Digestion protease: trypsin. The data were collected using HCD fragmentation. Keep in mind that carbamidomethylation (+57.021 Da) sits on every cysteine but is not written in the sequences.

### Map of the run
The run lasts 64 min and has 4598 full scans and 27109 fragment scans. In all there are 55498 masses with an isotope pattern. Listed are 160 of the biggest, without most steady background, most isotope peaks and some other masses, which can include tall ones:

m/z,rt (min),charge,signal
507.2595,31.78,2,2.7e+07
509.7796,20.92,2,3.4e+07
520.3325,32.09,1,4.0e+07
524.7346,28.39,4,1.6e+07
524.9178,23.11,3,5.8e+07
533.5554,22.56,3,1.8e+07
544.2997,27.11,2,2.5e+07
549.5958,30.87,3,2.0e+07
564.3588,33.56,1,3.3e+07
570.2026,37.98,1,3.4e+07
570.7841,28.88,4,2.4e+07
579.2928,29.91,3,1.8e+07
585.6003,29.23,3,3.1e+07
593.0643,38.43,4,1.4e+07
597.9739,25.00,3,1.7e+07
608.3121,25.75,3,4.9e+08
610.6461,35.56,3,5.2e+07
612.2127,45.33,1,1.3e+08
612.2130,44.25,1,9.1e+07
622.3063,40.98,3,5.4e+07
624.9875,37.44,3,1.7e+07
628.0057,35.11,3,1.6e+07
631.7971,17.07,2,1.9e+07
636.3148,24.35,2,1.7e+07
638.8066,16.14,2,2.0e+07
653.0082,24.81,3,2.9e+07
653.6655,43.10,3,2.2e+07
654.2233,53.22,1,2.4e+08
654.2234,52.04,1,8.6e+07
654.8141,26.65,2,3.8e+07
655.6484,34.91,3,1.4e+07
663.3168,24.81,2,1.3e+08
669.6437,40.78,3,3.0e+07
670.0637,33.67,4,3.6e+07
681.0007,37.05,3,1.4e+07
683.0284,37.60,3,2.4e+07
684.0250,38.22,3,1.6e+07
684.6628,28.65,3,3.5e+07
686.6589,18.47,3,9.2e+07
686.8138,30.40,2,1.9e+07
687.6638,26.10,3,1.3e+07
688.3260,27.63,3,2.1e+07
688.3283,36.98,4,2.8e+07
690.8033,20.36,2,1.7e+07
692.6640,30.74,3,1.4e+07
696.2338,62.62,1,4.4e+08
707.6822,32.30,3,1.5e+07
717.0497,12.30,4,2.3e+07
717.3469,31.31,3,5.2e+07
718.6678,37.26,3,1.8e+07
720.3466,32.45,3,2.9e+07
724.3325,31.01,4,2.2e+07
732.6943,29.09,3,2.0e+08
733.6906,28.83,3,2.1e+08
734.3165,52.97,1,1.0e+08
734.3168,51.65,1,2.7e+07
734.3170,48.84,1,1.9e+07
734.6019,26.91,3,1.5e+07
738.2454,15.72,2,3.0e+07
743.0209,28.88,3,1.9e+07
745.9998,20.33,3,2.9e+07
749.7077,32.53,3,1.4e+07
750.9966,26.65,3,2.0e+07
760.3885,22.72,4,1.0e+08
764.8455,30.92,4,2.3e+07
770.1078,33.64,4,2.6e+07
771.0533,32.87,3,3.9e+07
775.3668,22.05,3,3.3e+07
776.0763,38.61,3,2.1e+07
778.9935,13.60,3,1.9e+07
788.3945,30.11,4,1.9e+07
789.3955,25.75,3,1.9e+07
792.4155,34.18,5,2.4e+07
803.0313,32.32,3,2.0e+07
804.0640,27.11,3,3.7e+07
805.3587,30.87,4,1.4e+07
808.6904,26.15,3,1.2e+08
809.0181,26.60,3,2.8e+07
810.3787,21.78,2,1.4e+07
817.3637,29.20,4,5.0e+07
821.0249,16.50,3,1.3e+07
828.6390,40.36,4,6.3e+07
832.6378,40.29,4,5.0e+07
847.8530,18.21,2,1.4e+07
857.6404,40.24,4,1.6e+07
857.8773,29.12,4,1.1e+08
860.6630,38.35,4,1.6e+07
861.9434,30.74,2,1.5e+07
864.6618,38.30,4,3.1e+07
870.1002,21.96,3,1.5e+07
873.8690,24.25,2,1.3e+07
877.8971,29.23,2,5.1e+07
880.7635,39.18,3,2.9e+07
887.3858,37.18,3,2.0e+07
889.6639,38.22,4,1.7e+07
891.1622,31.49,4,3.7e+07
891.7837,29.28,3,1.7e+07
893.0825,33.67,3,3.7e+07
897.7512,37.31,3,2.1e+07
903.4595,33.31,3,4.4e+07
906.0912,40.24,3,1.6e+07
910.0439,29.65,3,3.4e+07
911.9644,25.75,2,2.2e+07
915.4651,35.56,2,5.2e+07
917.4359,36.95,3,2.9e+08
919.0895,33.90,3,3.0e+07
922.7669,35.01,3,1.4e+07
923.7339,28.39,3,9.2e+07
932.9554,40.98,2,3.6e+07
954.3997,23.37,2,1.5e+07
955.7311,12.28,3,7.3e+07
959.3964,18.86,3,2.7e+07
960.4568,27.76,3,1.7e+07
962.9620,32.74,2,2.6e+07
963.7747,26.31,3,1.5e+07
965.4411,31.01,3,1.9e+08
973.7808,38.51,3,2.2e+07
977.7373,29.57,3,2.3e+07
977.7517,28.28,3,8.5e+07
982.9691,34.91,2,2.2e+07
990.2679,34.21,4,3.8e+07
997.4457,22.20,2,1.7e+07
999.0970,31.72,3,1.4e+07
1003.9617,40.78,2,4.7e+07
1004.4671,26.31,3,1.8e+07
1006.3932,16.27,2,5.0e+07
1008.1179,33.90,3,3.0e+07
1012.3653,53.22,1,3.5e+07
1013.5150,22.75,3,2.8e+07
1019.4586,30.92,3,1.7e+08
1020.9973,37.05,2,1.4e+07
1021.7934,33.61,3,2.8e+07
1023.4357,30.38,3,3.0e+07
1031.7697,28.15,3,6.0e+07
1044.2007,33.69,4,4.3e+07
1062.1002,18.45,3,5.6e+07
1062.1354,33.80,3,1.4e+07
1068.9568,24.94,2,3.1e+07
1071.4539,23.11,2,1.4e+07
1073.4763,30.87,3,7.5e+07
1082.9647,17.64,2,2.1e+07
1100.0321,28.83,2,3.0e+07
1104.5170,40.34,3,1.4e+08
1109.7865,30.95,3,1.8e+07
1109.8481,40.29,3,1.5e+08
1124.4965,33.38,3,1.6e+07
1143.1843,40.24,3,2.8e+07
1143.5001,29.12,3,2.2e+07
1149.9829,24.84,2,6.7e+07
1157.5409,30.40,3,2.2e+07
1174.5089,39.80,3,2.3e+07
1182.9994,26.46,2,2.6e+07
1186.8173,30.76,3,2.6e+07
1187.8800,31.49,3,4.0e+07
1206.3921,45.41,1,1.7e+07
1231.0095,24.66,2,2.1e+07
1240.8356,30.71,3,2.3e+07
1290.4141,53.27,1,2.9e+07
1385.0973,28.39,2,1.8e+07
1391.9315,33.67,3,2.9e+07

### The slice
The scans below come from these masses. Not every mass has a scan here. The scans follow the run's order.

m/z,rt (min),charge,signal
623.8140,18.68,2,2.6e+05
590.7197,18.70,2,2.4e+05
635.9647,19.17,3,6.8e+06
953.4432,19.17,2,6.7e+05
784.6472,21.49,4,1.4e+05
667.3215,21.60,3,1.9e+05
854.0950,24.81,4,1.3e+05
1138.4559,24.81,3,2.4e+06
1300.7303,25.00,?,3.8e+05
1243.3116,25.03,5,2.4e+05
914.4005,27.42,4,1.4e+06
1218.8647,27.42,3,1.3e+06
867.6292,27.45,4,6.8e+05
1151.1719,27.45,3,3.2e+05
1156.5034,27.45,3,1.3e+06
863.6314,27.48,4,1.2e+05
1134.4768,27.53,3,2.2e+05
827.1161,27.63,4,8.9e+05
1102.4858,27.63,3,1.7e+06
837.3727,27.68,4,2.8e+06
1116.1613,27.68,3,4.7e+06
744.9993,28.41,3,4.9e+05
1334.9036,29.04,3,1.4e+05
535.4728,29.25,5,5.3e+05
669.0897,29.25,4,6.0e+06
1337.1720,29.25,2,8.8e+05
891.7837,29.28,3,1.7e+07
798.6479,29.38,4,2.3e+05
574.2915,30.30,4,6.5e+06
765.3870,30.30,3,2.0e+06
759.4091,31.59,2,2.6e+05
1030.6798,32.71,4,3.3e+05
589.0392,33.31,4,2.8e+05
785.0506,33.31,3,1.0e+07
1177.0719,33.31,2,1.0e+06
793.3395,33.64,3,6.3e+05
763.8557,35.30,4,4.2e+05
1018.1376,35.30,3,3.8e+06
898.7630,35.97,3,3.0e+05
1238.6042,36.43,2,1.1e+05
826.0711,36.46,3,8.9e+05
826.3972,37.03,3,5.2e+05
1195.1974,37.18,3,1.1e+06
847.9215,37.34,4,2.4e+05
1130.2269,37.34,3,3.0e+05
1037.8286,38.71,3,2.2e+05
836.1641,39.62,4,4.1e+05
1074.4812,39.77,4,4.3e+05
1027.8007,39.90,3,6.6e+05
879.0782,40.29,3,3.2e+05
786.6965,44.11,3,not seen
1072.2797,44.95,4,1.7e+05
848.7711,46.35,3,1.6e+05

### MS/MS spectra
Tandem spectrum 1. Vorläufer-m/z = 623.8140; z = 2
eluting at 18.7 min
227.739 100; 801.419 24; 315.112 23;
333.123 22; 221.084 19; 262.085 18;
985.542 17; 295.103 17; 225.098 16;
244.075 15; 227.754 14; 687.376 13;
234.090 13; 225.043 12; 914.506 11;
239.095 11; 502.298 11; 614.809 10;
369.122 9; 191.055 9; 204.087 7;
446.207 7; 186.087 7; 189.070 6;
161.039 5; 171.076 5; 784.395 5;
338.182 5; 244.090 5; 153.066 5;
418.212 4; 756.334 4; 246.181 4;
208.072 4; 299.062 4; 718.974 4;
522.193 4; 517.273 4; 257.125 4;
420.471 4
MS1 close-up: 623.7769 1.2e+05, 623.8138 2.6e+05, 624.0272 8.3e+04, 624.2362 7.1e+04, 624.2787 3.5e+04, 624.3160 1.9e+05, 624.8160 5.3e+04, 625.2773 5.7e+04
Fragment assignments: {"int(GQ)": 186.09, "a2": 234.09, "b2-H2O": 244.08, "y2": 246.18, "int(GQA)": 257.13, "b2": 262.09, "b3-H2O": 315.11, "b3": 333.12, "a4": 418.21, "b4": 446.21, "y5": 502.30, "prec-H2O²⁺": 614.81, "y7": 687.38, "y8-NH3": 784.40, "y8": 801.42, "y9": 914.51, "y10": 985.54}
Match: CTAINGQGQAVK
Certainty: 99%
Alternative assignments: -

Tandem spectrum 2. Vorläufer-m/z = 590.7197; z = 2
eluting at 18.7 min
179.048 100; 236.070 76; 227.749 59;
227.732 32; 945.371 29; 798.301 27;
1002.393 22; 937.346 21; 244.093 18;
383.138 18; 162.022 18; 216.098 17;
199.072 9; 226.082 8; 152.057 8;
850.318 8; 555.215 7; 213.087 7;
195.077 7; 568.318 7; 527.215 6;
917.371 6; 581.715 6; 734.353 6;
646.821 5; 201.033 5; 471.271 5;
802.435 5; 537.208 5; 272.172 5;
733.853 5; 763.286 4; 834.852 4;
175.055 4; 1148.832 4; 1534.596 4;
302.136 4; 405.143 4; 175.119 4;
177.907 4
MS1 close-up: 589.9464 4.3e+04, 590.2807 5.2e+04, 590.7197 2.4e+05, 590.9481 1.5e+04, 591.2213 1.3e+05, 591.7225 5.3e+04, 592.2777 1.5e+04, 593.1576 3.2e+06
Fragment assignments: {"y1": 179.05, "a2": 216.10, "b2-H2O": 226.08, "y2": 236.07, "b2": 244.09, "y3": 383.14, "b5-H2O": 537.21, "b5": 555.22, "prec-H2O²⁺": 581.72, "y7": 763.29, "b8": 798.30, "y8": 850.32, "a9": 917.37, "y9": 937.35, "b9": 945.37, "b10": 1002.39}
Match: NESSHGGEFGC
Certainty: 99%
Alternative assignments: -

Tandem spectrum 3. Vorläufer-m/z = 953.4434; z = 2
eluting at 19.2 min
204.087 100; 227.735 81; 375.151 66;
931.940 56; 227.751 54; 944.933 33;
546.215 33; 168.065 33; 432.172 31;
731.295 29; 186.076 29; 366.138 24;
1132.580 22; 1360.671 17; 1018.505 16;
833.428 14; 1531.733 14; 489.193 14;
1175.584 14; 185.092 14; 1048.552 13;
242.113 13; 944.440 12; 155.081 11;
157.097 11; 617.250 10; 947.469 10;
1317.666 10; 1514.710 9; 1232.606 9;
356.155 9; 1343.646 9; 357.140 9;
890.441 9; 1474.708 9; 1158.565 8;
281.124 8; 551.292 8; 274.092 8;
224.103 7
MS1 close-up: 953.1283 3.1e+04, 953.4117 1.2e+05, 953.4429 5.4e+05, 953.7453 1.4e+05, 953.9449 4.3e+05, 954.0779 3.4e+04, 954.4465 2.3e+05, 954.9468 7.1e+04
Fragment assignments: {"int(GP)": 155.08, "int(PS-CO)": 157.10, "int(PS)": 185.09, "int(GPS-H2O)": 224.10, "int(GPS)": 242.11, "y4-H2O": 357.14, "y4": 375.15, "y5": 432.17, "y6": 489.19, "y7": 546.22, "b7": 551.29, "y8": 617.25, "y10": 731.30, "b11": 833.43, "b12": 890.44, "prec-H2O²⁺": 944.44, "prec-NH3²⁺": 944.93, "b13": 947.47, "b14": 1018.51, "b15-NH3": 1158.57, "b15": 1175.58, "b16": 1232.61, "b18-NH3": 1343.65, "b18": 1360.67, "b20": 1474.71, "b21-NH3": 1514.71, "b21": 1531.73}
Match: KGPGPGGPGGAGGAR[Deamidated]GGAGGGPSGD
Certainty: 90%
Alternative assignments: -

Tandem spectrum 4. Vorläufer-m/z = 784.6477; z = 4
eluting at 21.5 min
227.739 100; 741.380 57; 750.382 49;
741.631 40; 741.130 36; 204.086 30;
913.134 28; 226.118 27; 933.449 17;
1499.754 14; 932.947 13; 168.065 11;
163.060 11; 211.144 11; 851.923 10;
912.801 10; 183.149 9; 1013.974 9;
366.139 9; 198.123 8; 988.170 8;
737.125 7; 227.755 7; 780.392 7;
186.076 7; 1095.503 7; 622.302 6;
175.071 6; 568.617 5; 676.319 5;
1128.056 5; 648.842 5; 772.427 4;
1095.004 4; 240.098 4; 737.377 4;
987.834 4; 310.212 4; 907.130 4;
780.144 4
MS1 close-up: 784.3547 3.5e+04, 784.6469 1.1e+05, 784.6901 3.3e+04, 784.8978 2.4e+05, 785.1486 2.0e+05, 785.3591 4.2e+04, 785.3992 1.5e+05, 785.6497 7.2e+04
Fragment assignments: {"b2": 175.07, "y25⁴⁺": 741.13, "y25⁴⁺ iso1": 741.38, "y25⁴⁺ iso2": 741.63, "y6": 772.43, "prec-H2O⁴⁺": 780.14, "prec-NH3⁴⁺": 780.39, "y23³⁺": 912.80, "y23³⁺ iso1": 913.13, "y25³⁺": 987.83, "y25³⁺ iso1": 988.17, "y18²⁺": 1128.06}
Match: SSPQPLVATPSQHHQQQQQQQQQQQIK
Certainty: 60%
Alternative assignments: -

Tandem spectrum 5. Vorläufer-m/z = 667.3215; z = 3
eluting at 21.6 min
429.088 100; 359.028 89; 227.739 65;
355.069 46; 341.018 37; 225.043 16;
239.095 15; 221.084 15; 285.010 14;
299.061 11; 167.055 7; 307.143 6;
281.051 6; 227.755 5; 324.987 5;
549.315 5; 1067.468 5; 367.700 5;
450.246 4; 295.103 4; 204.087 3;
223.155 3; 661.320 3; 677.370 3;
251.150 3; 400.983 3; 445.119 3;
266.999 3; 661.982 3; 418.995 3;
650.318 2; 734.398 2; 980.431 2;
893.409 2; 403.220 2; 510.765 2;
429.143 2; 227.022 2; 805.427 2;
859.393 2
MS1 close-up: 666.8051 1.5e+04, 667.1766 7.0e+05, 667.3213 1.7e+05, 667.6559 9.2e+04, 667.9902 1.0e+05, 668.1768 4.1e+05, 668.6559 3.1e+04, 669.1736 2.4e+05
Fragment assignments: {"a2": 223.16, "b2": 251.15, "y2": 307.14, "b7²⁺": 367.70, "b8²⁺": 403.22, "b4": 450.25, "b10²⁺": 510.77, "b5": 549.32, "y5": 650.32, "prec-H2O³⁺": 661.32, "b6": 677.37, "b7": 734.40, "b8": 805.43, "y7": 893.41, "y8": 980.43, "y9": 1067.47}
Match: HIAQVQGAQSSDQTEICK
Certainty: 90%
Alternative assignments: -

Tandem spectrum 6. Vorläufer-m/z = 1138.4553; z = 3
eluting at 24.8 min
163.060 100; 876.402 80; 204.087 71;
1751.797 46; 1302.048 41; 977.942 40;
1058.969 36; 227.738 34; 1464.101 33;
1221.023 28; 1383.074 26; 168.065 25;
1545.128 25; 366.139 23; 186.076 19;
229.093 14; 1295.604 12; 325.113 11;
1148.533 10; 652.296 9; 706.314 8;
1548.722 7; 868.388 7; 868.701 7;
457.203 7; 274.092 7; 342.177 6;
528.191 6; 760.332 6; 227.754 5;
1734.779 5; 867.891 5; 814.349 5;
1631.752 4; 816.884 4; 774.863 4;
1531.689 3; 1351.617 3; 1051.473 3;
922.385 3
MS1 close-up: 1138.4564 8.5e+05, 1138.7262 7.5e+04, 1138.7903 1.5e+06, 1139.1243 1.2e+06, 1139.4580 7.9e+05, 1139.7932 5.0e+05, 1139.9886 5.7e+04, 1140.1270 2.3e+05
Fragment assignments: {"HexNAc-2H2O": 168.07, "HexNAc-H2O": 186.08, "HexNAc": 204.09, "b2": 229.09, "b3": 342.18, "HexHexNAc": 366.14, "b4": 457.20, "Hex2HexNAc": 528.19, "y11-NH3²⁺": 652.30, "Y3³⁺": 706.31, "Y4³⁺": 760.33, "Y0²⁺": 774.86, "Y5³⁺": 814.35, "Y1²⁺": 876.40, "Y2²⁺": 977.94, "Y3²⁺": 1058.97, "Y5²⁺": 1221.02, "Y0": 1548.72, "Y1": 1751.80}
Match: NNIDFPGHNYTTR carrying about 1865 Da of N-glycan of unsettled composition
Certainty: 90%
Alternative assignments: -

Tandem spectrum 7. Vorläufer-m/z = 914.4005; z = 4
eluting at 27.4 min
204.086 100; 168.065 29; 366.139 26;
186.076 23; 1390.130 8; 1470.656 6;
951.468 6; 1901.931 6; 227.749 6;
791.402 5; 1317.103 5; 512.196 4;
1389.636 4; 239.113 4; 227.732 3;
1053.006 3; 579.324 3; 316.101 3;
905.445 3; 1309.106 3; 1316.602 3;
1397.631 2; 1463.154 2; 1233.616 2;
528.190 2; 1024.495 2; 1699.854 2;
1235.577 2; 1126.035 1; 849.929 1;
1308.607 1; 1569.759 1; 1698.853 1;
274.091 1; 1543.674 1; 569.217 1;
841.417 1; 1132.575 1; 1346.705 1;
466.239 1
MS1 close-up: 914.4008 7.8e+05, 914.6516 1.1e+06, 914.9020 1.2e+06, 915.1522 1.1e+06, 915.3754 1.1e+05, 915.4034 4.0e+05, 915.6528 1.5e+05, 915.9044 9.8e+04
Fragment assignments: {"HexNAc-2H2O": 168.07, "HexNAc-H2O": 186.08, "HexNAc": 204.09, "b2": 239.11, "HexHexNAc": 366.14, "b4": 466.24, "HexHexNAcFuc": 512.20, "Hex2HexNAc": 528.19, "y4": 579.32, "y6": 791.40, "Y0²⁺": 849.93, "y7": 905.45, "Y1²⁺": 951.47, "Y1+Fuc²⁺": 1024.50, "Y2²⁺": 1053.01, "Y2+Fuc²⁺": 1126.04, "y9": 1132.58, "b11": 1233.62, "y11": 1346.71, "Y0": 1698.85, "Y0 iso1": 1699.85, "Y1": 1901.93}
Match: THNLTNLNPDLQYR, glycosylated (about 1956 Da of glycan, composition uncertain)
Certainty: 90%
Alternative assignments: -

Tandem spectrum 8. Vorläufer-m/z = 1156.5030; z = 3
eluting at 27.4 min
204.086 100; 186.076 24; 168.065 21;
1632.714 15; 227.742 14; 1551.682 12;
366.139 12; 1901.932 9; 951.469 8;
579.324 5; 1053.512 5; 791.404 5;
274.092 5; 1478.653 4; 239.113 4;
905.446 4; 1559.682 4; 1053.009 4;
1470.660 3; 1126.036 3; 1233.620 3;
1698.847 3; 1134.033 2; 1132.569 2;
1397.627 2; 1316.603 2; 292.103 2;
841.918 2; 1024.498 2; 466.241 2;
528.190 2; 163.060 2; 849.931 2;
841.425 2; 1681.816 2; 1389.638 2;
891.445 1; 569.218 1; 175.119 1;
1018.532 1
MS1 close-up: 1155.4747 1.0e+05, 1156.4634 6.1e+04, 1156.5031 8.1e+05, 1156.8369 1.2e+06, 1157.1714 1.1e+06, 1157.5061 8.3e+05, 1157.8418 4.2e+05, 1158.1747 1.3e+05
Fragment assignments: {"HexNAc-2H2O": 168.07, "y1": 175.12, "HexNAc-H2O": 186.08, "HexNAc": 204.09, "b2": 239.11, "HexHexNAc": 366.14, "b4": 466.24, "Hex2HexNAc": 528.19, "y4": 579.32, "y6": 791.40, "Y0²⁺": 849.93, "y7": 905.45, "Y1²⁺": 951.47, "y8": 1018.53, "Y1+Fuc²⁺": 1024.50, "Y2²⁺": 1053.01, "Y2²⁺ iso1": 1053.51, "Y2+Fuc²⁺": 1126.04, "y9": 1132.57, "Y3²⁺": 1134.03, "b11": 1233.62, "Y0": 1698.85, "Y1": 1901.93}
Match: THNLTNLNPDLQYR, glycosylated (about 1769 Da of glycan, composition uncertain)
Certainty: 90%
Alternative assignments: -

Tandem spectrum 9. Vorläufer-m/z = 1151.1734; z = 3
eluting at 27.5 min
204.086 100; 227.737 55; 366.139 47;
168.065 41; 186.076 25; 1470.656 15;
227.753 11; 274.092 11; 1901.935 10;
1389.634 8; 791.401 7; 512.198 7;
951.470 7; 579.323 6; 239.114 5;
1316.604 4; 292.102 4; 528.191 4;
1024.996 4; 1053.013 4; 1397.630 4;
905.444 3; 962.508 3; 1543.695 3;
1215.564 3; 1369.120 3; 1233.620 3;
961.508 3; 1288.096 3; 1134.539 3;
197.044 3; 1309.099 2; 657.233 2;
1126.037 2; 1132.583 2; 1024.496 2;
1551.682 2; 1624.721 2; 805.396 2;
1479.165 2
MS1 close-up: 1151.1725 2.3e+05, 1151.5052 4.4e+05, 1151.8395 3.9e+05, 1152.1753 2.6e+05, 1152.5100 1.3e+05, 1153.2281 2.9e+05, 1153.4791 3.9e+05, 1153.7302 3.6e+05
Fragment assignments: {"HexNAc-2H2O": 168.07, "HexNAc-H2O": 186.08, "HexNAc": 204.09, "b2": 239.11, "HexHexNAc": 366.14, "HexHexNAcFuc": 512.20, "Hex2HexNAc": 528.19, "y4": 579.32, "y6": 791.40, "y7": 905.44, "Y1²⁺": 951.47, "Y1+Fuc²⁺": 1024.50, "Y1+Fuc²⁺ iso1": 1025.00, "Y2²⁺": 1053.01, "Y2+Fuc²⁺": 1126.04, "b11": 1233.62, "Y1": 1901.94}
Match: THNLTNLNPDLQYR, glycosylated (about 1753 Da of glycan, composition uncertain)
Certainty: 90%
Alternative assignments: -

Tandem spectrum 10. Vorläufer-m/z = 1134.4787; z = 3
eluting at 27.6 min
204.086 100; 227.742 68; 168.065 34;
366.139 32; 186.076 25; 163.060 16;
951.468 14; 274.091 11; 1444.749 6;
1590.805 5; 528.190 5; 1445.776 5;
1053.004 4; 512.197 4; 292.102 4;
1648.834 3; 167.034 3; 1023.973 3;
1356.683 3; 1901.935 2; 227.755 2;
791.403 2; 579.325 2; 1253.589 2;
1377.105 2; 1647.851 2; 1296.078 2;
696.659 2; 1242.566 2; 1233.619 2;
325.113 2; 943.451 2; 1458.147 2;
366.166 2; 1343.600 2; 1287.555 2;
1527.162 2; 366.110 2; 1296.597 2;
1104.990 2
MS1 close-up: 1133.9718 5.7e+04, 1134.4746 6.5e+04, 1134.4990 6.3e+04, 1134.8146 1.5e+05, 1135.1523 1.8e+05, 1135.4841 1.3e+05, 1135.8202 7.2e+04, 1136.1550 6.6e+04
Fragment assignments: {"HexNAc-2H2O": 168.07, "HexNAc-H2O": 186.08, "HexNAc": 204.09, "HexHexNAc": 366.14, "Hex2HexNAc": 528.19, "y4": 579.33, "y6": 791.40, "Y1²⁺": 951.47, "Y2²⁺": 1053.00, "b11": 1233.62, "Y5²⁺": 1296.08, "Y1": 1901.94}
Match: THNLTNLNPDLQYR, glycosylated (about 1703 Da of glycan, composition uncertain)
Certainty: 90%
Alternative assignments: -

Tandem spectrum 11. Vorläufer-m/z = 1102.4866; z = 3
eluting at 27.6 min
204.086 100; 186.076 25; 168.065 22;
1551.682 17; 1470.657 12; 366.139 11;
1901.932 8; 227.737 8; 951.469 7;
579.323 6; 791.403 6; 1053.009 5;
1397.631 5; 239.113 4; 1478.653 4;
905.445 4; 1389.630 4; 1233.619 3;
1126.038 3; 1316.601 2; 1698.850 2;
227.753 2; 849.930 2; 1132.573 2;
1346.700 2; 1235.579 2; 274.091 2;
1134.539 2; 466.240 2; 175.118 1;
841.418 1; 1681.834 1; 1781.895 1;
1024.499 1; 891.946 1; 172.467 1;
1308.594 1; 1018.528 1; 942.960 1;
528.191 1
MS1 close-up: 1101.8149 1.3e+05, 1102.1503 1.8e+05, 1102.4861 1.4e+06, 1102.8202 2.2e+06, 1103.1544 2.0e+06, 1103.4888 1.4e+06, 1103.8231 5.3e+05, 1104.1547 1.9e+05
Fragment assignments: {"HexNAc-2H2O": 168.07, "y1": 175.12, "HexNAc-H2O": 186.08, "HexNAc": 204.09, "b2": 239.11, "HexHexNAc": 366.14, "b4": 466.24, "Hex2HexNAc": 528.19, "y4": 579.32, "y6": 791.40, "Y0²⁺": 849.93, "y7": 905.45, "Y1²⁺": 951.47, "y8": 1018.53, "Y1+Fuc²⁺": 1024.50, "Y2²⁺": 1053.01, "Y2+Fuc²⁺": 1126.04, "y9": 1132.57, "b11": 1233.62, "y11": 1346.70, "Y0": 1698.85, "Y1": 1901.93}
Match: THN[Glycan:HexNAc4Hex4Fuc1]LTNLNPDLQYR
Certainty: 90%
Alternative assignments: -

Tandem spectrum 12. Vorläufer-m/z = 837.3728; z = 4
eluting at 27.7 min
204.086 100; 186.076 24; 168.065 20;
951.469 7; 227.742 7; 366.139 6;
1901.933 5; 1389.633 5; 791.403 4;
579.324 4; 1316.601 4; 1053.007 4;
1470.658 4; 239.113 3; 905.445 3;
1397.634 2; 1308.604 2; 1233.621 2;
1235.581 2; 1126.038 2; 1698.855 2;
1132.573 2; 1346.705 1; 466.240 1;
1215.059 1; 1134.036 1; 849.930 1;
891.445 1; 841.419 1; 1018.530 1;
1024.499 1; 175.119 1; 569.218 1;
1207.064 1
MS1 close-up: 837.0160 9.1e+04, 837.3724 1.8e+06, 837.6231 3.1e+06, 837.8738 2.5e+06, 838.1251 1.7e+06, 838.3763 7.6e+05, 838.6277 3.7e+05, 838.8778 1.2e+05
Fragment assignments: {"HexNAc-2H2O": 168.07, "y1": 175.12, "HexNAc-H2O": 186.08, "HexNAc": 204.09, "b2": 239.11, "HexHexNAc": 366.14, "b4": 466.24, "y4": 579.32, "y6": 791.40, "Y0²⁺": 849.93, "y7": 905.45, "Y1²⁺": 951.47, "y8": 1018.53, "Y1+Fuc²⁺": 1024.50, "Y2²⁺": 1053.01, "Y2+Fuc²⁺": 1126.04, "y9": 1132.57, "Y3²⁺": 1134.04, "Y4²⁺": 1215.06, "b11": 1233.62, "y11": 1346.71, "Y0": 1698.86, "Y1": 1901.93}
Match: THN[Glycan:HexNAc5Hex3Fuc1]LTNLNPDLQYR
Certainty: 90%
Alternative assignments: -

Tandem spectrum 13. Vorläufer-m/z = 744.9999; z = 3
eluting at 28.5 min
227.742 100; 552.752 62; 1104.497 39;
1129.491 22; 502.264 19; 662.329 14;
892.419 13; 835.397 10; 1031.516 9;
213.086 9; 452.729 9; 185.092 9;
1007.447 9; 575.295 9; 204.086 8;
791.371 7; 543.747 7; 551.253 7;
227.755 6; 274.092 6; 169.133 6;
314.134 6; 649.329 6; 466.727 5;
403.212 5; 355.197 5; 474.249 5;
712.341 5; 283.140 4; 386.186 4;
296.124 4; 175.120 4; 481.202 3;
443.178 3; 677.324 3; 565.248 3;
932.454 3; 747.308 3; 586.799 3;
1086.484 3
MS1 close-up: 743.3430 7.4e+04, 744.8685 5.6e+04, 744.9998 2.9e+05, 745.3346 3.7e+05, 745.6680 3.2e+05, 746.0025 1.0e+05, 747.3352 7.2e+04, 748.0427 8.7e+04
Fragment assignments: {"a2": 169.13, "y1": 175.12, "int(PS)": 185.09, "int(PD)": 213.09, "int(PGQ)": 283.14, "int(PDT-H2O)": 296.12, "int(PDT)": 314.13, "b4": 355.20, "y3-NH3": 386.19, "y3": 403.21, "int(PDTE)": 443.18, "y4": 474.25, "y10-H2O²⁺": 543.75, "y10²⁺": 552.75, "y5": 575.30, "y6": 662.33, "prec-H3PO4³⁺": 712.34, "y7": 791.37, "b9-H3PO4": 835.40, "y8": 892.42, "b10-H3PO4": 932.45, "y9": 1007.45, "b11-H3PO4": 1031.52, "y10-H2O": 1086.48, "y10": 1104.50, "b11": 1129.49}
Match: VPSAPGQES[Phospho]PVPDTESTAPMR
Certainty: 98%
Alternative assignments: -

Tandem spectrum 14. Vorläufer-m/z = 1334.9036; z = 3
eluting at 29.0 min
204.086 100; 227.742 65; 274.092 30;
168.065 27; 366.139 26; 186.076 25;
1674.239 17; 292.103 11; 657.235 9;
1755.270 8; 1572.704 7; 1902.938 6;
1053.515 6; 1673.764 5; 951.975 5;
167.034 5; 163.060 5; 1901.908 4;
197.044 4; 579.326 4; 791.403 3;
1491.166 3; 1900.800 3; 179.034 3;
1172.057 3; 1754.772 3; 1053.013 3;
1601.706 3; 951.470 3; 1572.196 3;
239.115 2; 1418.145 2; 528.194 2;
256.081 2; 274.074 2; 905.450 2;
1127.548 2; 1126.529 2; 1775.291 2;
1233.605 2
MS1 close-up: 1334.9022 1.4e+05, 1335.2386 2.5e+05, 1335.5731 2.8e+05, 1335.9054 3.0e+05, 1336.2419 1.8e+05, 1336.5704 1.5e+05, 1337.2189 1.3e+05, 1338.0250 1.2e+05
Fragment assignments: {"HexNAc-2H2O": 168.07, "HexNAc-H2O": 186.08, "HexNAc": 204.09, "b2": 239.12, "NeuAc-H2O": 274.09, "NeuAc": 292.10, "HexHexNAc": 366.14, "Hex2HexNAc": 528.19, "y4": 579.33, "HexHexNAcNeuAc": 657.24, "y6": 791.40, "y7": 905.45, "Y1²⁺": 951.47, "Y1²⁺ iso1": 951.98, "Y2²⁺": 1053.01, "Y2²⁺ iso1": 1053.52}
Match: THNLTNLNPDLQYR carrying about 2304 Da of N-glycan of unsettled composition
Certainty: 90%
Alternative assignments: -

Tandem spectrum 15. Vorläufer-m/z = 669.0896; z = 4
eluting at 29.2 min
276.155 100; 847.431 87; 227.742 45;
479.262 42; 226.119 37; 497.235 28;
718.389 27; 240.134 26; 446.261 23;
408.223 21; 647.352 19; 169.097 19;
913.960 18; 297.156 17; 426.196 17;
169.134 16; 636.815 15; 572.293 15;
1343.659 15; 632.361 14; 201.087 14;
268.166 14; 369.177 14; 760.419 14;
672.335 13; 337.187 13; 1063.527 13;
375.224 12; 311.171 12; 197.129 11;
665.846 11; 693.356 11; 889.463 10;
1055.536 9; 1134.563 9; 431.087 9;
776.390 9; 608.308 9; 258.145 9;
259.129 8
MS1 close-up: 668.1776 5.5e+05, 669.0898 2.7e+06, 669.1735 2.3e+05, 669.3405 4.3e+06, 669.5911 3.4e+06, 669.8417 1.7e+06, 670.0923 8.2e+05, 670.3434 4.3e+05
Fragment assignments: {"b2": 169.10, "int(PV-CO)": 169.13, "int(PV)": 197.13, "int(AE)": 201.09, "int(PQ)": 226.12, "b3": 240.13, "y2-H2O": 258.15, "y2-NH3": 259.13, "int(APV)": 268.17, "y2": 276.16, "int(PQA)": 297.16, "int(APAA)": 311.17, "b4": 337.19, "int(PAAE)": 369.18, "y3": 375.22, "b5": 408.22, "int(AEPQ)": 426.20, "y4": 446.26, "b6": 479.26, "int(PQAEA)": 497.24, "y12-H2O²⁺": 608.31, "y6": 632.36, "b8": 647.35, "y13²⁺": 665.85, "b9": 718.39, "y7": 760.42, "b10": 847.43, "y8": 889.46, "y18²⁺": 913.96, "y10": 1063.53, "y11": 1134.56, "b15": 1343.66}
Match: APAPAAPAAEPQAEAPVASSEQSVAVKE
Certainty: 98%
Alternative assignments: -

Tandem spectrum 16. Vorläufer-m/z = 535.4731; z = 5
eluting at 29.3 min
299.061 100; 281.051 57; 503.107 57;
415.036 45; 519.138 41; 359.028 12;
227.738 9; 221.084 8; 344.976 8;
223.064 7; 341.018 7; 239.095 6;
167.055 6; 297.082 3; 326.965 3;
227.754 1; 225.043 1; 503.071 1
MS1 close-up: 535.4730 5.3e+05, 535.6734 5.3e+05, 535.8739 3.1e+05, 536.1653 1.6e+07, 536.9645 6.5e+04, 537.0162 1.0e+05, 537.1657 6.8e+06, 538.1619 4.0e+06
Fragment assignments: no ion series assigned
Match: APAPAAPAAEPQAEAPVASSEQSVAVKE
Certainty: 60%
Alternative assignments: -

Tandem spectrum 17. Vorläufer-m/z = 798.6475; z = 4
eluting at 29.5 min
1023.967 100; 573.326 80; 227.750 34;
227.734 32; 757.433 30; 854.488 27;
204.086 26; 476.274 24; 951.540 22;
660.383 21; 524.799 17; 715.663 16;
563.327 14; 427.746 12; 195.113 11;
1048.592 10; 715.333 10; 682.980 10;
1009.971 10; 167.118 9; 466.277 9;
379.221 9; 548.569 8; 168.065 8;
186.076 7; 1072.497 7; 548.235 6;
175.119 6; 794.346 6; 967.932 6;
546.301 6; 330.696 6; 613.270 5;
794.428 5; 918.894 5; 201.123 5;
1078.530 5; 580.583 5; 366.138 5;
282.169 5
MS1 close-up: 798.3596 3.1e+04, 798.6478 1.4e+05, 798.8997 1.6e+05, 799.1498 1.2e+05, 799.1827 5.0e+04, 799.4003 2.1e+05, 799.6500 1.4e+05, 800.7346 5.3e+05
Fragment assignments: {"int(PP-CO)": 167.12, "y1": 175.12, "int(PP)": 195.11, "b2": 201.12, "y5²⁺": 282.17, "y6²⁺": 330.70, "y7²⁺": 379.22, "y8²⁺": 427.75, "y4": 466.28, "y9²⁺": 476.27, "y10²⁺": 524.80, "y5-NH3": 546.30, "b13³⁺": 548.24, "b13³⁺ iso1": 548.57, "y5": 563.33, "y11²⁺": 573.33, "b14³⁺": 580.58, "y6": 660.38, "b17³⁺": 682.98, "b18³⁺": 715.33, "b18³⁺ iso1": 715.66, "y7": 757.43, "y8": 854.49, "b15²⁺": 918.89, "y9": 951.54, "b17²⁺": 1023.97, "y10": 1048.59, "b18²⁺": 1072.50}
Match: VTDSCQHICQCRPPPPLPPPPPPPPPPR
Certainty: 90%
Alternative assignments: -

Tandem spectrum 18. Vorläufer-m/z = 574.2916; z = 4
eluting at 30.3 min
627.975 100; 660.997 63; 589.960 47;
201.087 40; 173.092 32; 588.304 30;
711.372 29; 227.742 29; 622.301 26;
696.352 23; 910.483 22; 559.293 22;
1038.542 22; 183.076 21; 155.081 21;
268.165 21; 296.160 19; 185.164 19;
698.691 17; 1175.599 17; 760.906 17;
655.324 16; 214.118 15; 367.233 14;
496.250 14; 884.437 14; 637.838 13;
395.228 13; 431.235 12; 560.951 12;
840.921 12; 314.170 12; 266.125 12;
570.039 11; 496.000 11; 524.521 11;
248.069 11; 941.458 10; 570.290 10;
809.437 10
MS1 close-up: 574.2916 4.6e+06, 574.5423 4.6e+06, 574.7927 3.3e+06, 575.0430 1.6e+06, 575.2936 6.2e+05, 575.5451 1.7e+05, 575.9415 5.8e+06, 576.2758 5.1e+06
Fragment assignments: {"a2": 173.09, "b2-H2O": 183.08, "b2": 201.09, "int(VN)": 214.12, "int(SC)": 248.07, "int(HQ)": 266.13, "b3-H2O": 296.16, "b3": 314.17, "b4-H2O": 395.23, "y4": 431.24, "y17⁴⁺": 496.00, "y17⁴⁺ iso1": 496.25, "y5": 559.29, "y14³⁺": 560.95, "prec-NH3⁴⁺": 570.04, "prec-NH3⁴⁺ iso1": 570.29, "y10²⁺": 588.30, "y15³⁺": 589.96, "y16³⁺": 627.98, "y11²⁺": 637.84, "y17³⁺": 661.00, "y6": 696.35, "y18³⁺": 698.69, "y12²⁺": 711.37, "y13²⁺": 760.91, "y7": 809.44, "y14²⁺": 840.92, "y15²⁺": 884.44, "y8": 910.48, "y16²⁺": 941.46, "y9": 1038.54, "y10": 1175.60}
Match: EAIVNSCVFVHQTLHQANAR
Certainty: 99%
Alternative assignments: -

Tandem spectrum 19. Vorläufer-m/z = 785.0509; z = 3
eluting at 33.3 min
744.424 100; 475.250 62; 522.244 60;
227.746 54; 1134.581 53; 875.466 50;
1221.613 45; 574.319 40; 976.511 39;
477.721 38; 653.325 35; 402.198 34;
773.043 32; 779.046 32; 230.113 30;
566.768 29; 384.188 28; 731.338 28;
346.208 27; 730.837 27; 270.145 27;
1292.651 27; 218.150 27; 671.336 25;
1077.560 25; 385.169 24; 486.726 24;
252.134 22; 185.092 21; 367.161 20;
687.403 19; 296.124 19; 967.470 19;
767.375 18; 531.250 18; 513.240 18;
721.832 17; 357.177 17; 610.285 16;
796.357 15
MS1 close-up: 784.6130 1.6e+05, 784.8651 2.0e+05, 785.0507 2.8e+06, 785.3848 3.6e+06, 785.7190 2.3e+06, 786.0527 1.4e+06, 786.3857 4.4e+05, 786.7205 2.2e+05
Fragment assignments: {"y2": 218.15, "b2": 230.11, "int(TAP-H2O)": 252.13, "int(TAP)": 270.15, "y3": 346.21, "int(VEQ)": 357.18, "b4-H2O": 384.19, "b4-NH3": 385.17, "b4": 402.20, "y4": 475.25, "y5": 574.32, "b7-H2O": 653.33, "b7": 671.34, "y6": 687.40, "y7": 744.42, "y16-H2O²⁺": 767.38, "prec-H2O³⁺": 779.05, "y8": 875.47, "y20-H2O²⁺": 967.47, "y9": 976.51, "y10": 1077.56, "y11": 1134.58, "y12": 1221.61, "y13": 1292.65}
Match: QTTAPATMSTAASGTTMGLVEQAK
Certainty: 99%
Alternative assignments: -

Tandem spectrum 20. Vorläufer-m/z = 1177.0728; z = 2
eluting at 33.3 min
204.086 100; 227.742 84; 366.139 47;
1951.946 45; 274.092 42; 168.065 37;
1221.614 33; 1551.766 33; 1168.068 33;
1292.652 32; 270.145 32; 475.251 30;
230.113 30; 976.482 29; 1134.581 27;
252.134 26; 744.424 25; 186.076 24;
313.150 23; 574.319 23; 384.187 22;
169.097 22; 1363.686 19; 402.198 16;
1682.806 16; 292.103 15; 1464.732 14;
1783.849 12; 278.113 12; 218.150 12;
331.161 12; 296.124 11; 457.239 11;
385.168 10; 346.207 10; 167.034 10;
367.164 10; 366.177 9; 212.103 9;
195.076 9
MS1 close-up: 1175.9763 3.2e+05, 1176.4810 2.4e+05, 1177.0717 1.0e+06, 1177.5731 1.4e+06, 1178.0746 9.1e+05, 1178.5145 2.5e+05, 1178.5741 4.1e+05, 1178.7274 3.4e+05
The same neutral mass as scan 19, in a different charge state and at about the same time. Recurring here: that scan's y2, y3, y4, y5, y7, y11, y12 and y13.
Fragment assignments: {"int(AP)": 169.10, "b2-H2O": 212.10, "y2": 218.15, "b2": 230.11, "int(TAP-H2O)": 252.13, "int(TAP)": 270.15, "b3-H2O": 313.15, "b3": 331.16, "y3": 346.21, "b4-H2O": 384.19, "b4-NH3": 385.17, "b4": 402.20, "y4-H2O": 457.24, "y4": 475.25, "y5": 574.32, "y7": 744.42, "y20²⁺": 976.48, "y11": 1134.58, "prec-H2O²⁺": 1168.07, "y12": 1221.61, "y13": 1292.65, "y14": 1363.69, "y15": 1464.73, "y16": 1551.77, "y17": 1682.81, "y18": 1783.85, "y20": 1951.95}
Match: QTTAPATMSTAASGTTMGLVEQAK
Certainty: 99%
Alternative assignments: -

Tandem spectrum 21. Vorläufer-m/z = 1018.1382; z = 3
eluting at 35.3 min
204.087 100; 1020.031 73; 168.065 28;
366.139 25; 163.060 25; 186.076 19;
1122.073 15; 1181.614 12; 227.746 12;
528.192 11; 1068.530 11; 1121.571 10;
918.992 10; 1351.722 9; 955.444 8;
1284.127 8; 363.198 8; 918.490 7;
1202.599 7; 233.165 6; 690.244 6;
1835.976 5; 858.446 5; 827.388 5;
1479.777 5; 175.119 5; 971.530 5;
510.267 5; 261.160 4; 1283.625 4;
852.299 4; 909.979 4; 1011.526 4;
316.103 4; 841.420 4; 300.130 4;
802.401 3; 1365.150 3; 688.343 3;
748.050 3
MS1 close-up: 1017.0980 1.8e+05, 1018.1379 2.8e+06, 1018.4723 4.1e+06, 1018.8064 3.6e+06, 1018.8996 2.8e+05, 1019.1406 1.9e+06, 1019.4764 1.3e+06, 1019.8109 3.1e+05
Fragment assignments: {"HexNAc-2H2O": 168.07, "y1": 175.12, "HexNAc-H2O": 186.08, "HexNAc": 204.09, "a2": 233.17, "b2": 261.16, "int(NGQ)": 300.13, "y3": 363.20, "HexHexNAc": 366.14, "y4": 510.27, "Hex2HexNAc": 528.19, "b6": 688.34, "Y2³⁺": 748.05, "b8-NH3": 841.42, "b8": 858.45, "Y0²⁺": 918.49, "Y0²⁺ iso1": 918.99, "b9": 971.53, "Y1²⁺": 1020.03, "Y2²⁺": 1121.57, "Y2²⁺ iso1": 1122.07, "Y3²⁺": 1202.60, "Y4²⁺": 1283.63, "Y4²⁺ iso1": 1284.13, "Y0": 1835.98}
Match: LFNGQQGIIIQN[Glycan:HexNAc2Hex5]FSTR
Certainty: 90%
Alternative assignments: -

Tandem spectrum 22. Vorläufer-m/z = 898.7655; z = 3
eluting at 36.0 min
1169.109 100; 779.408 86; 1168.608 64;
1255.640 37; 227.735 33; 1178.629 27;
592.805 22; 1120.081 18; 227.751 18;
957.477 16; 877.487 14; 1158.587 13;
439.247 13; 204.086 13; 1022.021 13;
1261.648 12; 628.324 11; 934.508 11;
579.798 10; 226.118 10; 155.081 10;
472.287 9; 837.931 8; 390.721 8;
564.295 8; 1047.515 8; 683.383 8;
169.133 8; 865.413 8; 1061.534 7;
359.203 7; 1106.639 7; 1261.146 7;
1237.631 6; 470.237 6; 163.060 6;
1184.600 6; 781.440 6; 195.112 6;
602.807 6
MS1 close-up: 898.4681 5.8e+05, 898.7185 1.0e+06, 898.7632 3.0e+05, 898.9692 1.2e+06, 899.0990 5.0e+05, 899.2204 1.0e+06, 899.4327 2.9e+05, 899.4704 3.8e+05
Fragment assignments: {"y4": 472.29, "y11²⁺": 602.81, "y16²⁺": 837.93, "y11-H3PO4": 1106.64}
Match: SSSCGDAELLGQATLPVGS[Phospho]PSKPLSR
Certainty: 40%
Alternative assignments: SSSCGDAELLGQATLPVGSPS[Phospho]KPLSR - 10%

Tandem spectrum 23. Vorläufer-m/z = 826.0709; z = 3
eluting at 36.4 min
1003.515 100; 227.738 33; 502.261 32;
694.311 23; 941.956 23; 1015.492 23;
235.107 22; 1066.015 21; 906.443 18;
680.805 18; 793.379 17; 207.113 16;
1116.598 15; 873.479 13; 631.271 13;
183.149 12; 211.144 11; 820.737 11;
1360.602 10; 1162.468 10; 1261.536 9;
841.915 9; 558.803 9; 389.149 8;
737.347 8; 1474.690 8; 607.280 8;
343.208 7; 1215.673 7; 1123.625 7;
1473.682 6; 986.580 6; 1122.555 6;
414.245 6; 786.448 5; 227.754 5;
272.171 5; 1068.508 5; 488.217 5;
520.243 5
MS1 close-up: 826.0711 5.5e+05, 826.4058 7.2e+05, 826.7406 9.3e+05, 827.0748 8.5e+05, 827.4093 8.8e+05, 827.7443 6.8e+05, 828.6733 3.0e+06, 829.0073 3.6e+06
Fragment assignments: {"int(LP-CO)": 183.15, "int(LP)": 211.14, "b3": 389.15, "b4": 488.22, "y10²⁺": 502.26, "y5": 520.24, "y11²⁺": 558.80, "y6": 607.28, "y7": 694.31, "y8": 793.38, "y10": 1003.52, "y11": 1116.60, "b12": 1162.47, "y12": 1215.67, "b13": 1261.54, "b14": 1360.60, "b15": 1473.68, "b15 iso1": 1474.69}
Match: VECVGSEGASEGVVLPLVSSNSGSR
Certainty: 90%
Alternative assignments: -

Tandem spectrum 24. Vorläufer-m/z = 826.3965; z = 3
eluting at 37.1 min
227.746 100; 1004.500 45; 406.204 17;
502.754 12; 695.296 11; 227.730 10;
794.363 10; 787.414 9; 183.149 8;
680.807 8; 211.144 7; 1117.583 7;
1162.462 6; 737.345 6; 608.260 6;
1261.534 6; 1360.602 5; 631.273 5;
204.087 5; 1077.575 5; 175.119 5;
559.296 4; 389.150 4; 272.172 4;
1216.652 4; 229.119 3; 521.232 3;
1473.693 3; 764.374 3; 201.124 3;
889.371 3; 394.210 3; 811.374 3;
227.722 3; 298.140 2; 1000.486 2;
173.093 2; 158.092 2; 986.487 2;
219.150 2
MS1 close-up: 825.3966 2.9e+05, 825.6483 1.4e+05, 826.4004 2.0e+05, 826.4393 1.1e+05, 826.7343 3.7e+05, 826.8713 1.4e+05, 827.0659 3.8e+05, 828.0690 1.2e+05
Compared with scan 23, this peptide measures about 0.98 Da heavier. Shared peaks include scan 23's b3, b12, b13, b14 and b15. Shifted by that mass: that scan's y5 to 521.23, y6 to 608.26, y7 to 695.30, y8 to 794.36, y10 to 1004.50.
Fragment assignments: {"y1-NH3": 158.09, "y1": 175.12, "int(LP-CO)": 183.15, "a2": 201.12, "int(LP)": 211.14, "b2": 229.12, "b3": 389.15, "y4": 406.20, "y10²⁺": 502.75, "y5": 521.23, "y11²⁺": 559.30, "y6": 608.26, "y7": 695.30, "y8": 794.36, "b9": 889.37, "y10-H2O": 986.49, "y10": 1004.50, "y11": 1117.58, "b12": 1162.46, "y12": 1216.65, "b13": 1261.53, "b14": 1360.60, "b15": 1473.69}
Match: VECVGSEGASEGVVLPLVSSN[Deamidated]SGSR
Certainty: 99%
Alternative assignments: -

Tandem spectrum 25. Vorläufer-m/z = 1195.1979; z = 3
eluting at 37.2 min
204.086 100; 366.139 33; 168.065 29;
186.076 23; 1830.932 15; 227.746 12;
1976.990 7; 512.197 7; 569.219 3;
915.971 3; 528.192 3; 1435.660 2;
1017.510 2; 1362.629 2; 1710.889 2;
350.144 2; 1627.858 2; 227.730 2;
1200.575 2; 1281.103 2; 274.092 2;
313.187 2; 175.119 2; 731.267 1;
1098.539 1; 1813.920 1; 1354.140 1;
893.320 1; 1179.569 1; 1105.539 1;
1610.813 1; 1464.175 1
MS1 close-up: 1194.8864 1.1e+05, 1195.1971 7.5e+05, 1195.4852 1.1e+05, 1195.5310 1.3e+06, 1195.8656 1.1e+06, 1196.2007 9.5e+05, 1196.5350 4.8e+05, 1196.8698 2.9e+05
Fragment assignments: no ion series assigned
Match: unknown

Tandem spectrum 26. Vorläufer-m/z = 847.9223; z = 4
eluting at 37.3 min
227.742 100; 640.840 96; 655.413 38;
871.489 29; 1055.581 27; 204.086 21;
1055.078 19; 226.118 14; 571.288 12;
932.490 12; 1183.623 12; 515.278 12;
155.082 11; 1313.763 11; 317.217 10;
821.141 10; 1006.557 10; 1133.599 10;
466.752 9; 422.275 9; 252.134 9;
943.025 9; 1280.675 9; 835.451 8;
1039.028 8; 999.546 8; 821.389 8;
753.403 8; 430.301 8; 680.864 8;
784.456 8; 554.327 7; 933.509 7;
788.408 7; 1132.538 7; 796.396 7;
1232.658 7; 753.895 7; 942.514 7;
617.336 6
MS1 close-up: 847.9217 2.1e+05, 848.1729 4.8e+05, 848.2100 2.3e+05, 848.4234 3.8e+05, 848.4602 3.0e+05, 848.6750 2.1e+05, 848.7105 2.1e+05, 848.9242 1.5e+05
Fragment assignments: {"y3": 317.22, "b4": 422.28, "y4": 430.30, "y6": 655.41, "b12²⁺": 680.86, "y7": 784.46, "b14²⁺": 788.41, "y8": 871.49, "b8": 933.51, "y9": 999.55, "b10": 1133.60, "b11": 1232.66}
Match: KPPVPLDWAEVQSQGEEANADQQSEPQLGLK
Certainty: 90%
Alternative assignments: -

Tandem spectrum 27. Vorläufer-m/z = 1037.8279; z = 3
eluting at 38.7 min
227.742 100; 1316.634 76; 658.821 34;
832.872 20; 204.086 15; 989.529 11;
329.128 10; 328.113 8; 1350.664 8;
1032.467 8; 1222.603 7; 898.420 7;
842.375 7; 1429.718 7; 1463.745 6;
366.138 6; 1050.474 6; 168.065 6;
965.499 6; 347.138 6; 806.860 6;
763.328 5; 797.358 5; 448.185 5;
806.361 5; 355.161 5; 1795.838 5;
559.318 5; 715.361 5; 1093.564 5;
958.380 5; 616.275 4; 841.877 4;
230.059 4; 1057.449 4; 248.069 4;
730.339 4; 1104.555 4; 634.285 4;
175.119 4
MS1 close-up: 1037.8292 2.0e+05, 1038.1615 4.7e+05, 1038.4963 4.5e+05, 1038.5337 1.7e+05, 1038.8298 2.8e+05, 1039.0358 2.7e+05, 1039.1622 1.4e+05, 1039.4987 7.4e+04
Fragment assignments: {"b2-H2O": 230.06, "b2": 248.07, "int(PDD)": 328.11, "b3-H2O": 329.13, "b3": 347.14, "int(PEQ)": 355.16, "b4": 448.19, "b6-H2O": 616.28, "b6": 634.29, "y11²⁺": 658.82, "y12²⁺": 715.36, "int(PEQFEV)": 730.34, "b7": 763.33, "y8": 989.53, "b10-H2O": 1032.47, "b10": 1050.47, "y9": 1104.56, "y11": 1316.63, "y12": 1429.72, "b18": 1795.84}
Match: CSVTSVESTVSSGTQTAIPDDPEQFEVIK
Certainty: 90%
Alternative assignments: -
Another precursor seems to contribute: EELQLLQEQGSYVGEVVR (2+, m/z 1038.53): y1 175.12, y5 559.32, y9 965.50, y10 1093.56, y11 1222.60, y12 1350.66, y13 1463.75

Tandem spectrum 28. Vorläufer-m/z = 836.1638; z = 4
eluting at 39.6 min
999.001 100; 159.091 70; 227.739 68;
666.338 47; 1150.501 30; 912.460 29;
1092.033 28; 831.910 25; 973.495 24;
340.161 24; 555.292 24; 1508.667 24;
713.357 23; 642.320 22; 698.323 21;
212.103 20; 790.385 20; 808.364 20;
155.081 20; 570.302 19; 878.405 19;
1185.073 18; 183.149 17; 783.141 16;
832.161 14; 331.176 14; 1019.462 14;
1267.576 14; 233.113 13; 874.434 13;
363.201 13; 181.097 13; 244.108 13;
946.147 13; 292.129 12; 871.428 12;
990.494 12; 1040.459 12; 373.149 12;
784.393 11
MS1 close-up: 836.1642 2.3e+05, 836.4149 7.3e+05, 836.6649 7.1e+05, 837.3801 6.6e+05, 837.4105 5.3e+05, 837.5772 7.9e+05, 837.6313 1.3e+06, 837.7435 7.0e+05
Fragment assignments: {"int(GP)": 155.08, "imm. W": 159.09, "int(WG)": 244.11, "int(YQ)": 292.13, "y9³⁺": 363.20, "int(WGE)": 373.15, "y5": 570.30, "y18³⁺": 666.34, "y21³⁺": 790.39, "prec-NH3⁴⁺": 831.91, "prec-NH3⁴⁺ iso1": 832.16, "b8": 874.43, "y25³⁺": 912.46, "y26³⁺": 946.15, "b9": 973.50, "y18-NH3²⁺": 990.49, "y18²⁺": 999.00, "y20²⁺": 1092.03, "y21²⁺": 1185.07}
Match: VDYQTGPIVWGEPGTNGQHAFYQLIHQGTK
Certainty: 90%
Alternative assignments: -

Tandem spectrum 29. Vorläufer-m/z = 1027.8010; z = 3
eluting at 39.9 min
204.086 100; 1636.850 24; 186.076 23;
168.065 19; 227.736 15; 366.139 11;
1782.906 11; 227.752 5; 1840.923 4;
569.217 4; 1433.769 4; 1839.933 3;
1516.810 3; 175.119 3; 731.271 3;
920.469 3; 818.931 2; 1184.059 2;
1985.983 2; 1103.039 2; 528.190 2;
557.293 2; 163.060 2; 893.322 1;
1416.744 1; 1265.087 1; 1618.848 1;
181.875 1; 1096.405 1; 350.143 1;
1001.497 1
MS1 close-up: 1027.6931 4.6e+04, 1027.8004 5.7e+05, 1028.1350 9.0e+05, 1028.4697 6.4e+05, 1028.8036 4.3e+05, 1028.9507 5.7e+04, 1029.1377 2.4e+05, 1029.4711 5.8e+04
Fragment assignments: no ion series assigned
Match: not identified

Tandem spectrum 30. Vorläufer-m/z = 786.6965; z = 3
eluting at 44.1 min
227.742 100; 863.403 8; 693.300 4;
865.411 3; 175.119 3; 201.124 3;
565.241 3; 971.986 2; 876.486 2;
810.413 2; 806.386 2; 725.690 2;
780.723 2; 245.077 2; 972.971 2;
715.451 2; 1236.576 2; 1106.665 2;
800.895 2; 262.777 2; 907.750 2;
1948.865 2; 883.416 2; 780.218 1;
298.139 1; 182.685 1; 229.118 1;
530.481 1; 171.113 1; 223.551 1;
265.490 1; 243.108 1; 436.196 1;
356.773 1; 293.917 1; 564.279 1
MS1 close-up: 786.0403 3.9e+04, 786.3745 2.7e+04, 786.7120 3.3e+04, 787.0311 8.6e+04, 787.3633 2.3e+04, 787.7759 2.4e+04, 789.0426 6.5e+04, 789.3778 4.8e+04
Fragment assignments: {"y1": 175.12, "b2": 245.08, "y3": 436.20, "y4": 565.24, "y5": 693.30, "y6": 806.39, "y7": 863.40, "y10": 1236.58}
Match: EDVVTACYALMELGIQECTR
Certainty: 90%
Alternative assignments: -

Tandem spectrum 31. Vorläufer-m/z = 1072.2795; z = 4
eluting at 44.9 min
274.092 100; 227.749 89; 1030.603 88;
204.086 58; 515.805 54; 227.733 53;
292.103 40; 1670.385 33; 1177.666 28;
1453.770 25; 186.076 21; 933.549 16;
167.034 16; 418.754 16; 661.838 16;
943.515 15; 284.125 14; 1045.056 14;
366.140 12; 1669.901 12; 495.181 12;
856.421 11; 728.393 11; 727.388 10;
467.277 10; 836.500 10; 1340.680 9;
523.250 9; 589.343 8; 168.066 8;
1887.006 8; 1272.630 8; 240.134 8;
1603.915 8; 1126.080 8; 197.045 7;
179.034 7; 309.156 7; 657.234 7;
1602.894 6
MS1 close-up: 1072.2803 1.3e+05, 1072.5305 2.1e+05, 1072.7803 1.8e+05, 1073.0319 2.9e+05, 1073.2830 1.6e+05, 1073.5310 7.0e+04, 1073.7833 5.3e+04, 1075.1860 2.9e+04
Fragment assignments: no ion series assigned
Match: unknown

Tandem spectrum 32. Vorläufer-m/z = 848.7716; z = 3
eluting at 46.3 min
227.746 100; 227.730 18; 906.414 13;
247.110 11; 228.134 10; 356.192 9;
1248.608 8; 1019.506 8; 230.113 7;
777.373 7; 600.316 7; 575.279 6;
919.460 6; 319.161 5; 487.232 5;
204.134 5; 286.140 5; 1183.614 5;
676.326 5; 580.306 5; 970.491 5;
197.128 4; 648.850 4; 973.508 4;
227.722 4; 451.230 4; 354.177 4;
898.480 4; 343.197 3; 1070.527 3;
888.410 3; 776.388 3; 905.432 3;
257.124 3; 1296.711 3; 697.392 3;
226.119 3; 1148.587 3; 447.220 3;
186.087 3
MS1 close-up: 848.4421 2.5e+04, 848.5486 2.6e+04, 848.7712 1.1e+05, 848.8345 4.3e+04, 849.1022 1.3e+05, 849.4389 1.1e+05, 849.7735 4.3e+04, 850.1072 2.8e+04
Fragment assignments: {"y2": 204.13, "b2": 228.13, "int(IDG)": 286.14, "y3": 319.16, "int(ITQ)": 343.20, "b3": 356.19, "y4": 447.22, "b4": 487.23, "y5": 575.28, "b5": 600.32, "y6": 676.33, "y7": 777.37, "y8-H2O": 888.41, "b8": 898.48, "y8": 906.41, "y9": 1019.51, "b10": 1070.53, "b11": 1183.61, "y11": 1248.61, "b12": 1296.71}
Match: VQQMIGQIDGLITQLETTQQN[Deamidated]GK
Certainty: 99%
Alternative assignments: -

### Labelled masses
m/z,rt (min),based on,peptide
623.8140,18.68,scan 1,CTAINGQGQAVK
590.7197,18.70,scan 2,NESSHGGEFGC
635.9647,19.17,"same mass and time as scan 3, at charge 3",KGPGPGGPGGAGGAR[Deamidated]GGAGGGPSGD
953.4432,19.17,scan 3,KGPGPGGPGGAGGAR[Deamidated]GGAGGGPSGD
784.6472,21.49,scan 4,SSPQPLVATPSQHHQQQQQQQQQQQIK (uncertain)
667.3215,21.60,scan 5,HIAQVQGAQSSDQTEICK
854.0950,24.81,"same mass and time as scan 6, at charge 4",NNIDFPGHNYTTR plus an N-glycan near 1865 Da; its composition is open
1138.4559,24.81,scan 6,"NNIDFPGHNYTTR with an N-glycan of about 1865 Da, composition not settled"
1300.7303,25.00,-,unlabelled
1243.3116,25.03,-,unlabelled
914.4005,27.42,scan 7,"THNLTNLNPDLQYR with an N-glycan of about 1956 Da, composition not settled"
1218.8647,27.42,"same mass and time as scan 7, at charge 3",THNLTNLNPDLQYR plus an N-glycan near 1956 Da; its composition is open
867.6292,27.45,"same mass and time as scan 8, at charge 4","THNLTNLNPDLQYR with an N-glycan of about 1769 Da, composition not settled"
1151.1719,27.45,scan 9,THNLTNLNPDLQYR plus an N-glycan near 1753 Da; its composition is open
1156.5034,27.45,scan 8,"THNLTNLNPDLQYR, glycosylated (about 1769 Da of glycan, composition uncertain)"
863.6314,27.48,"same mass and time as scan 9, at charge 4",THNLTNLNPDLQYR plus an N-glycan near 1753 Da; its composition is open
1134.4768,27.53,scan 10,"THNLTNLNPDLQYR, glycosylated (about 1703 Da of glycan, composition uncertain)"
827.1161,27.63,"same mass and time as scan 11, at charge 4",THN[Glycan:HexNAc4Hex4Fuc1]LTNLNPDLQYR
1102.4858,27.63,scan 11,THN[Glycan:HexNAc4Hex4Fuc1]LTNLNPDLQYR
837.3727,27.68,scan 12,THN[Glycan:HexNAc5Hex3Fuc1]LTNLNPDLQYR
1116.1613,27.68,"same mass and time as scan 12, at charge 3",THN[Glycan:HexNAc5Hex3Fuc1]LTNLNPDLQYR
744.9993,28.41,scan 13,VPSAPGQES[Phospho]PVPDTESTAPMR
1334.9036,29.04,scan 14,"THNLTNLNPDLQYR with an N-glycan of about 2304 Da, composition not settled"
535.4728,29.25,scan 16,APAPAAPAAEPQAEAPVASSEQSVAVKE (uncertain)
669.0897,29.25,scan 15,APAPAAPAAEPQAEAPVASSEQSVAVKE
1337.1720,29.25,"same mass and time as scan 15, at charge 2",APAPAAPAAEPQAEAPVASSEQSVAVKE
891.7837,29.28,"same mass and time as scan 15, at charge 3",APAPAAPAAEPQAEAPVASSEQSVAVKE
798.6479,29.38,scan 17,VTDSCQHICQCRPPPPLPPPPPPPPPPR
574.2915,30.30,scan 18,EAIVNSCVFVHQTLHQANAR
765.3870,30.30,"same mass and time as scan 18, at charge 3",EAIVNSCVFVHQTLHQANAR
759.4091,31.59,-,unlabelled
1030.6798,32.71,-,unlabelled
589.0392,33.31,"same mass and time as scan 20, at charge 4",QTTAPATMSTAASGTTMGLVEQAK
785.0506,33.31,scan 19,QTTAPATMSTAASGTTMGLVEQAK
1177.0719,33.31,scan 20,QTTAPATMSTAASGTTMGLVEQAK
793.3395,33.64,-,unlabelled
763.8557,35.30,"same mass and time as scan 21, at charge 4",LFNGQQGIIIQN[Glycan:HexNAc2Hex5]FSTR
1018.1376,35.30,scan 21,LFNGQQGIIIQN[Glycan:HexNAc2Hex5]FSTR
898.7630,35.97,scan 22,SSSCGDAELLGQATLPVGS[Phospho]PSKPLSR (only a guess)
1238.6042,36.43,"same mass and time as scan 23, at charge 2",VECVGSEGASEGVVLPLVSSNSGSR
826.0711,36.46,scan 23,VECVGSEGASEGVVLPLVSSNSGSR
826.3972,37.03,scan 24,VECVGSEGASEGVVLPLVSSN[Deamidated]SGSR
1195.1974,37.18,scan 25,unlabelled
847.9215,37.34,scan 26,KPPVPLDWAEVQSQGEEANADQQSEPQLGLK
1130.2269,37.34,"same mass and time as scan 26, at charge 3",KPPVPLDWAEVQSQGEEANADQQSEPQLGLK
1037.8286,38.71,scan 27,CSVTSVESTVSSGTQTAIPDDPEQFEVIK
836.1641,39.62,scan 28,VDYQTGPIVWGEPGTNGQHAFYQLIHQGTK
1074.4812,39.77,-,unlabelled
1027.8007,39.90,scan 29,unlabelled
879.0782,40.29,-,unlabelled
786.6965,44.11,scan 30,EDVVTACYALMELGIQECTR
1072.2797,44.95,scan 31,unlabelled
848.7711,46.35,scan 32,VQQMIGQIDGLITQLETTQQN[Deamidated]GK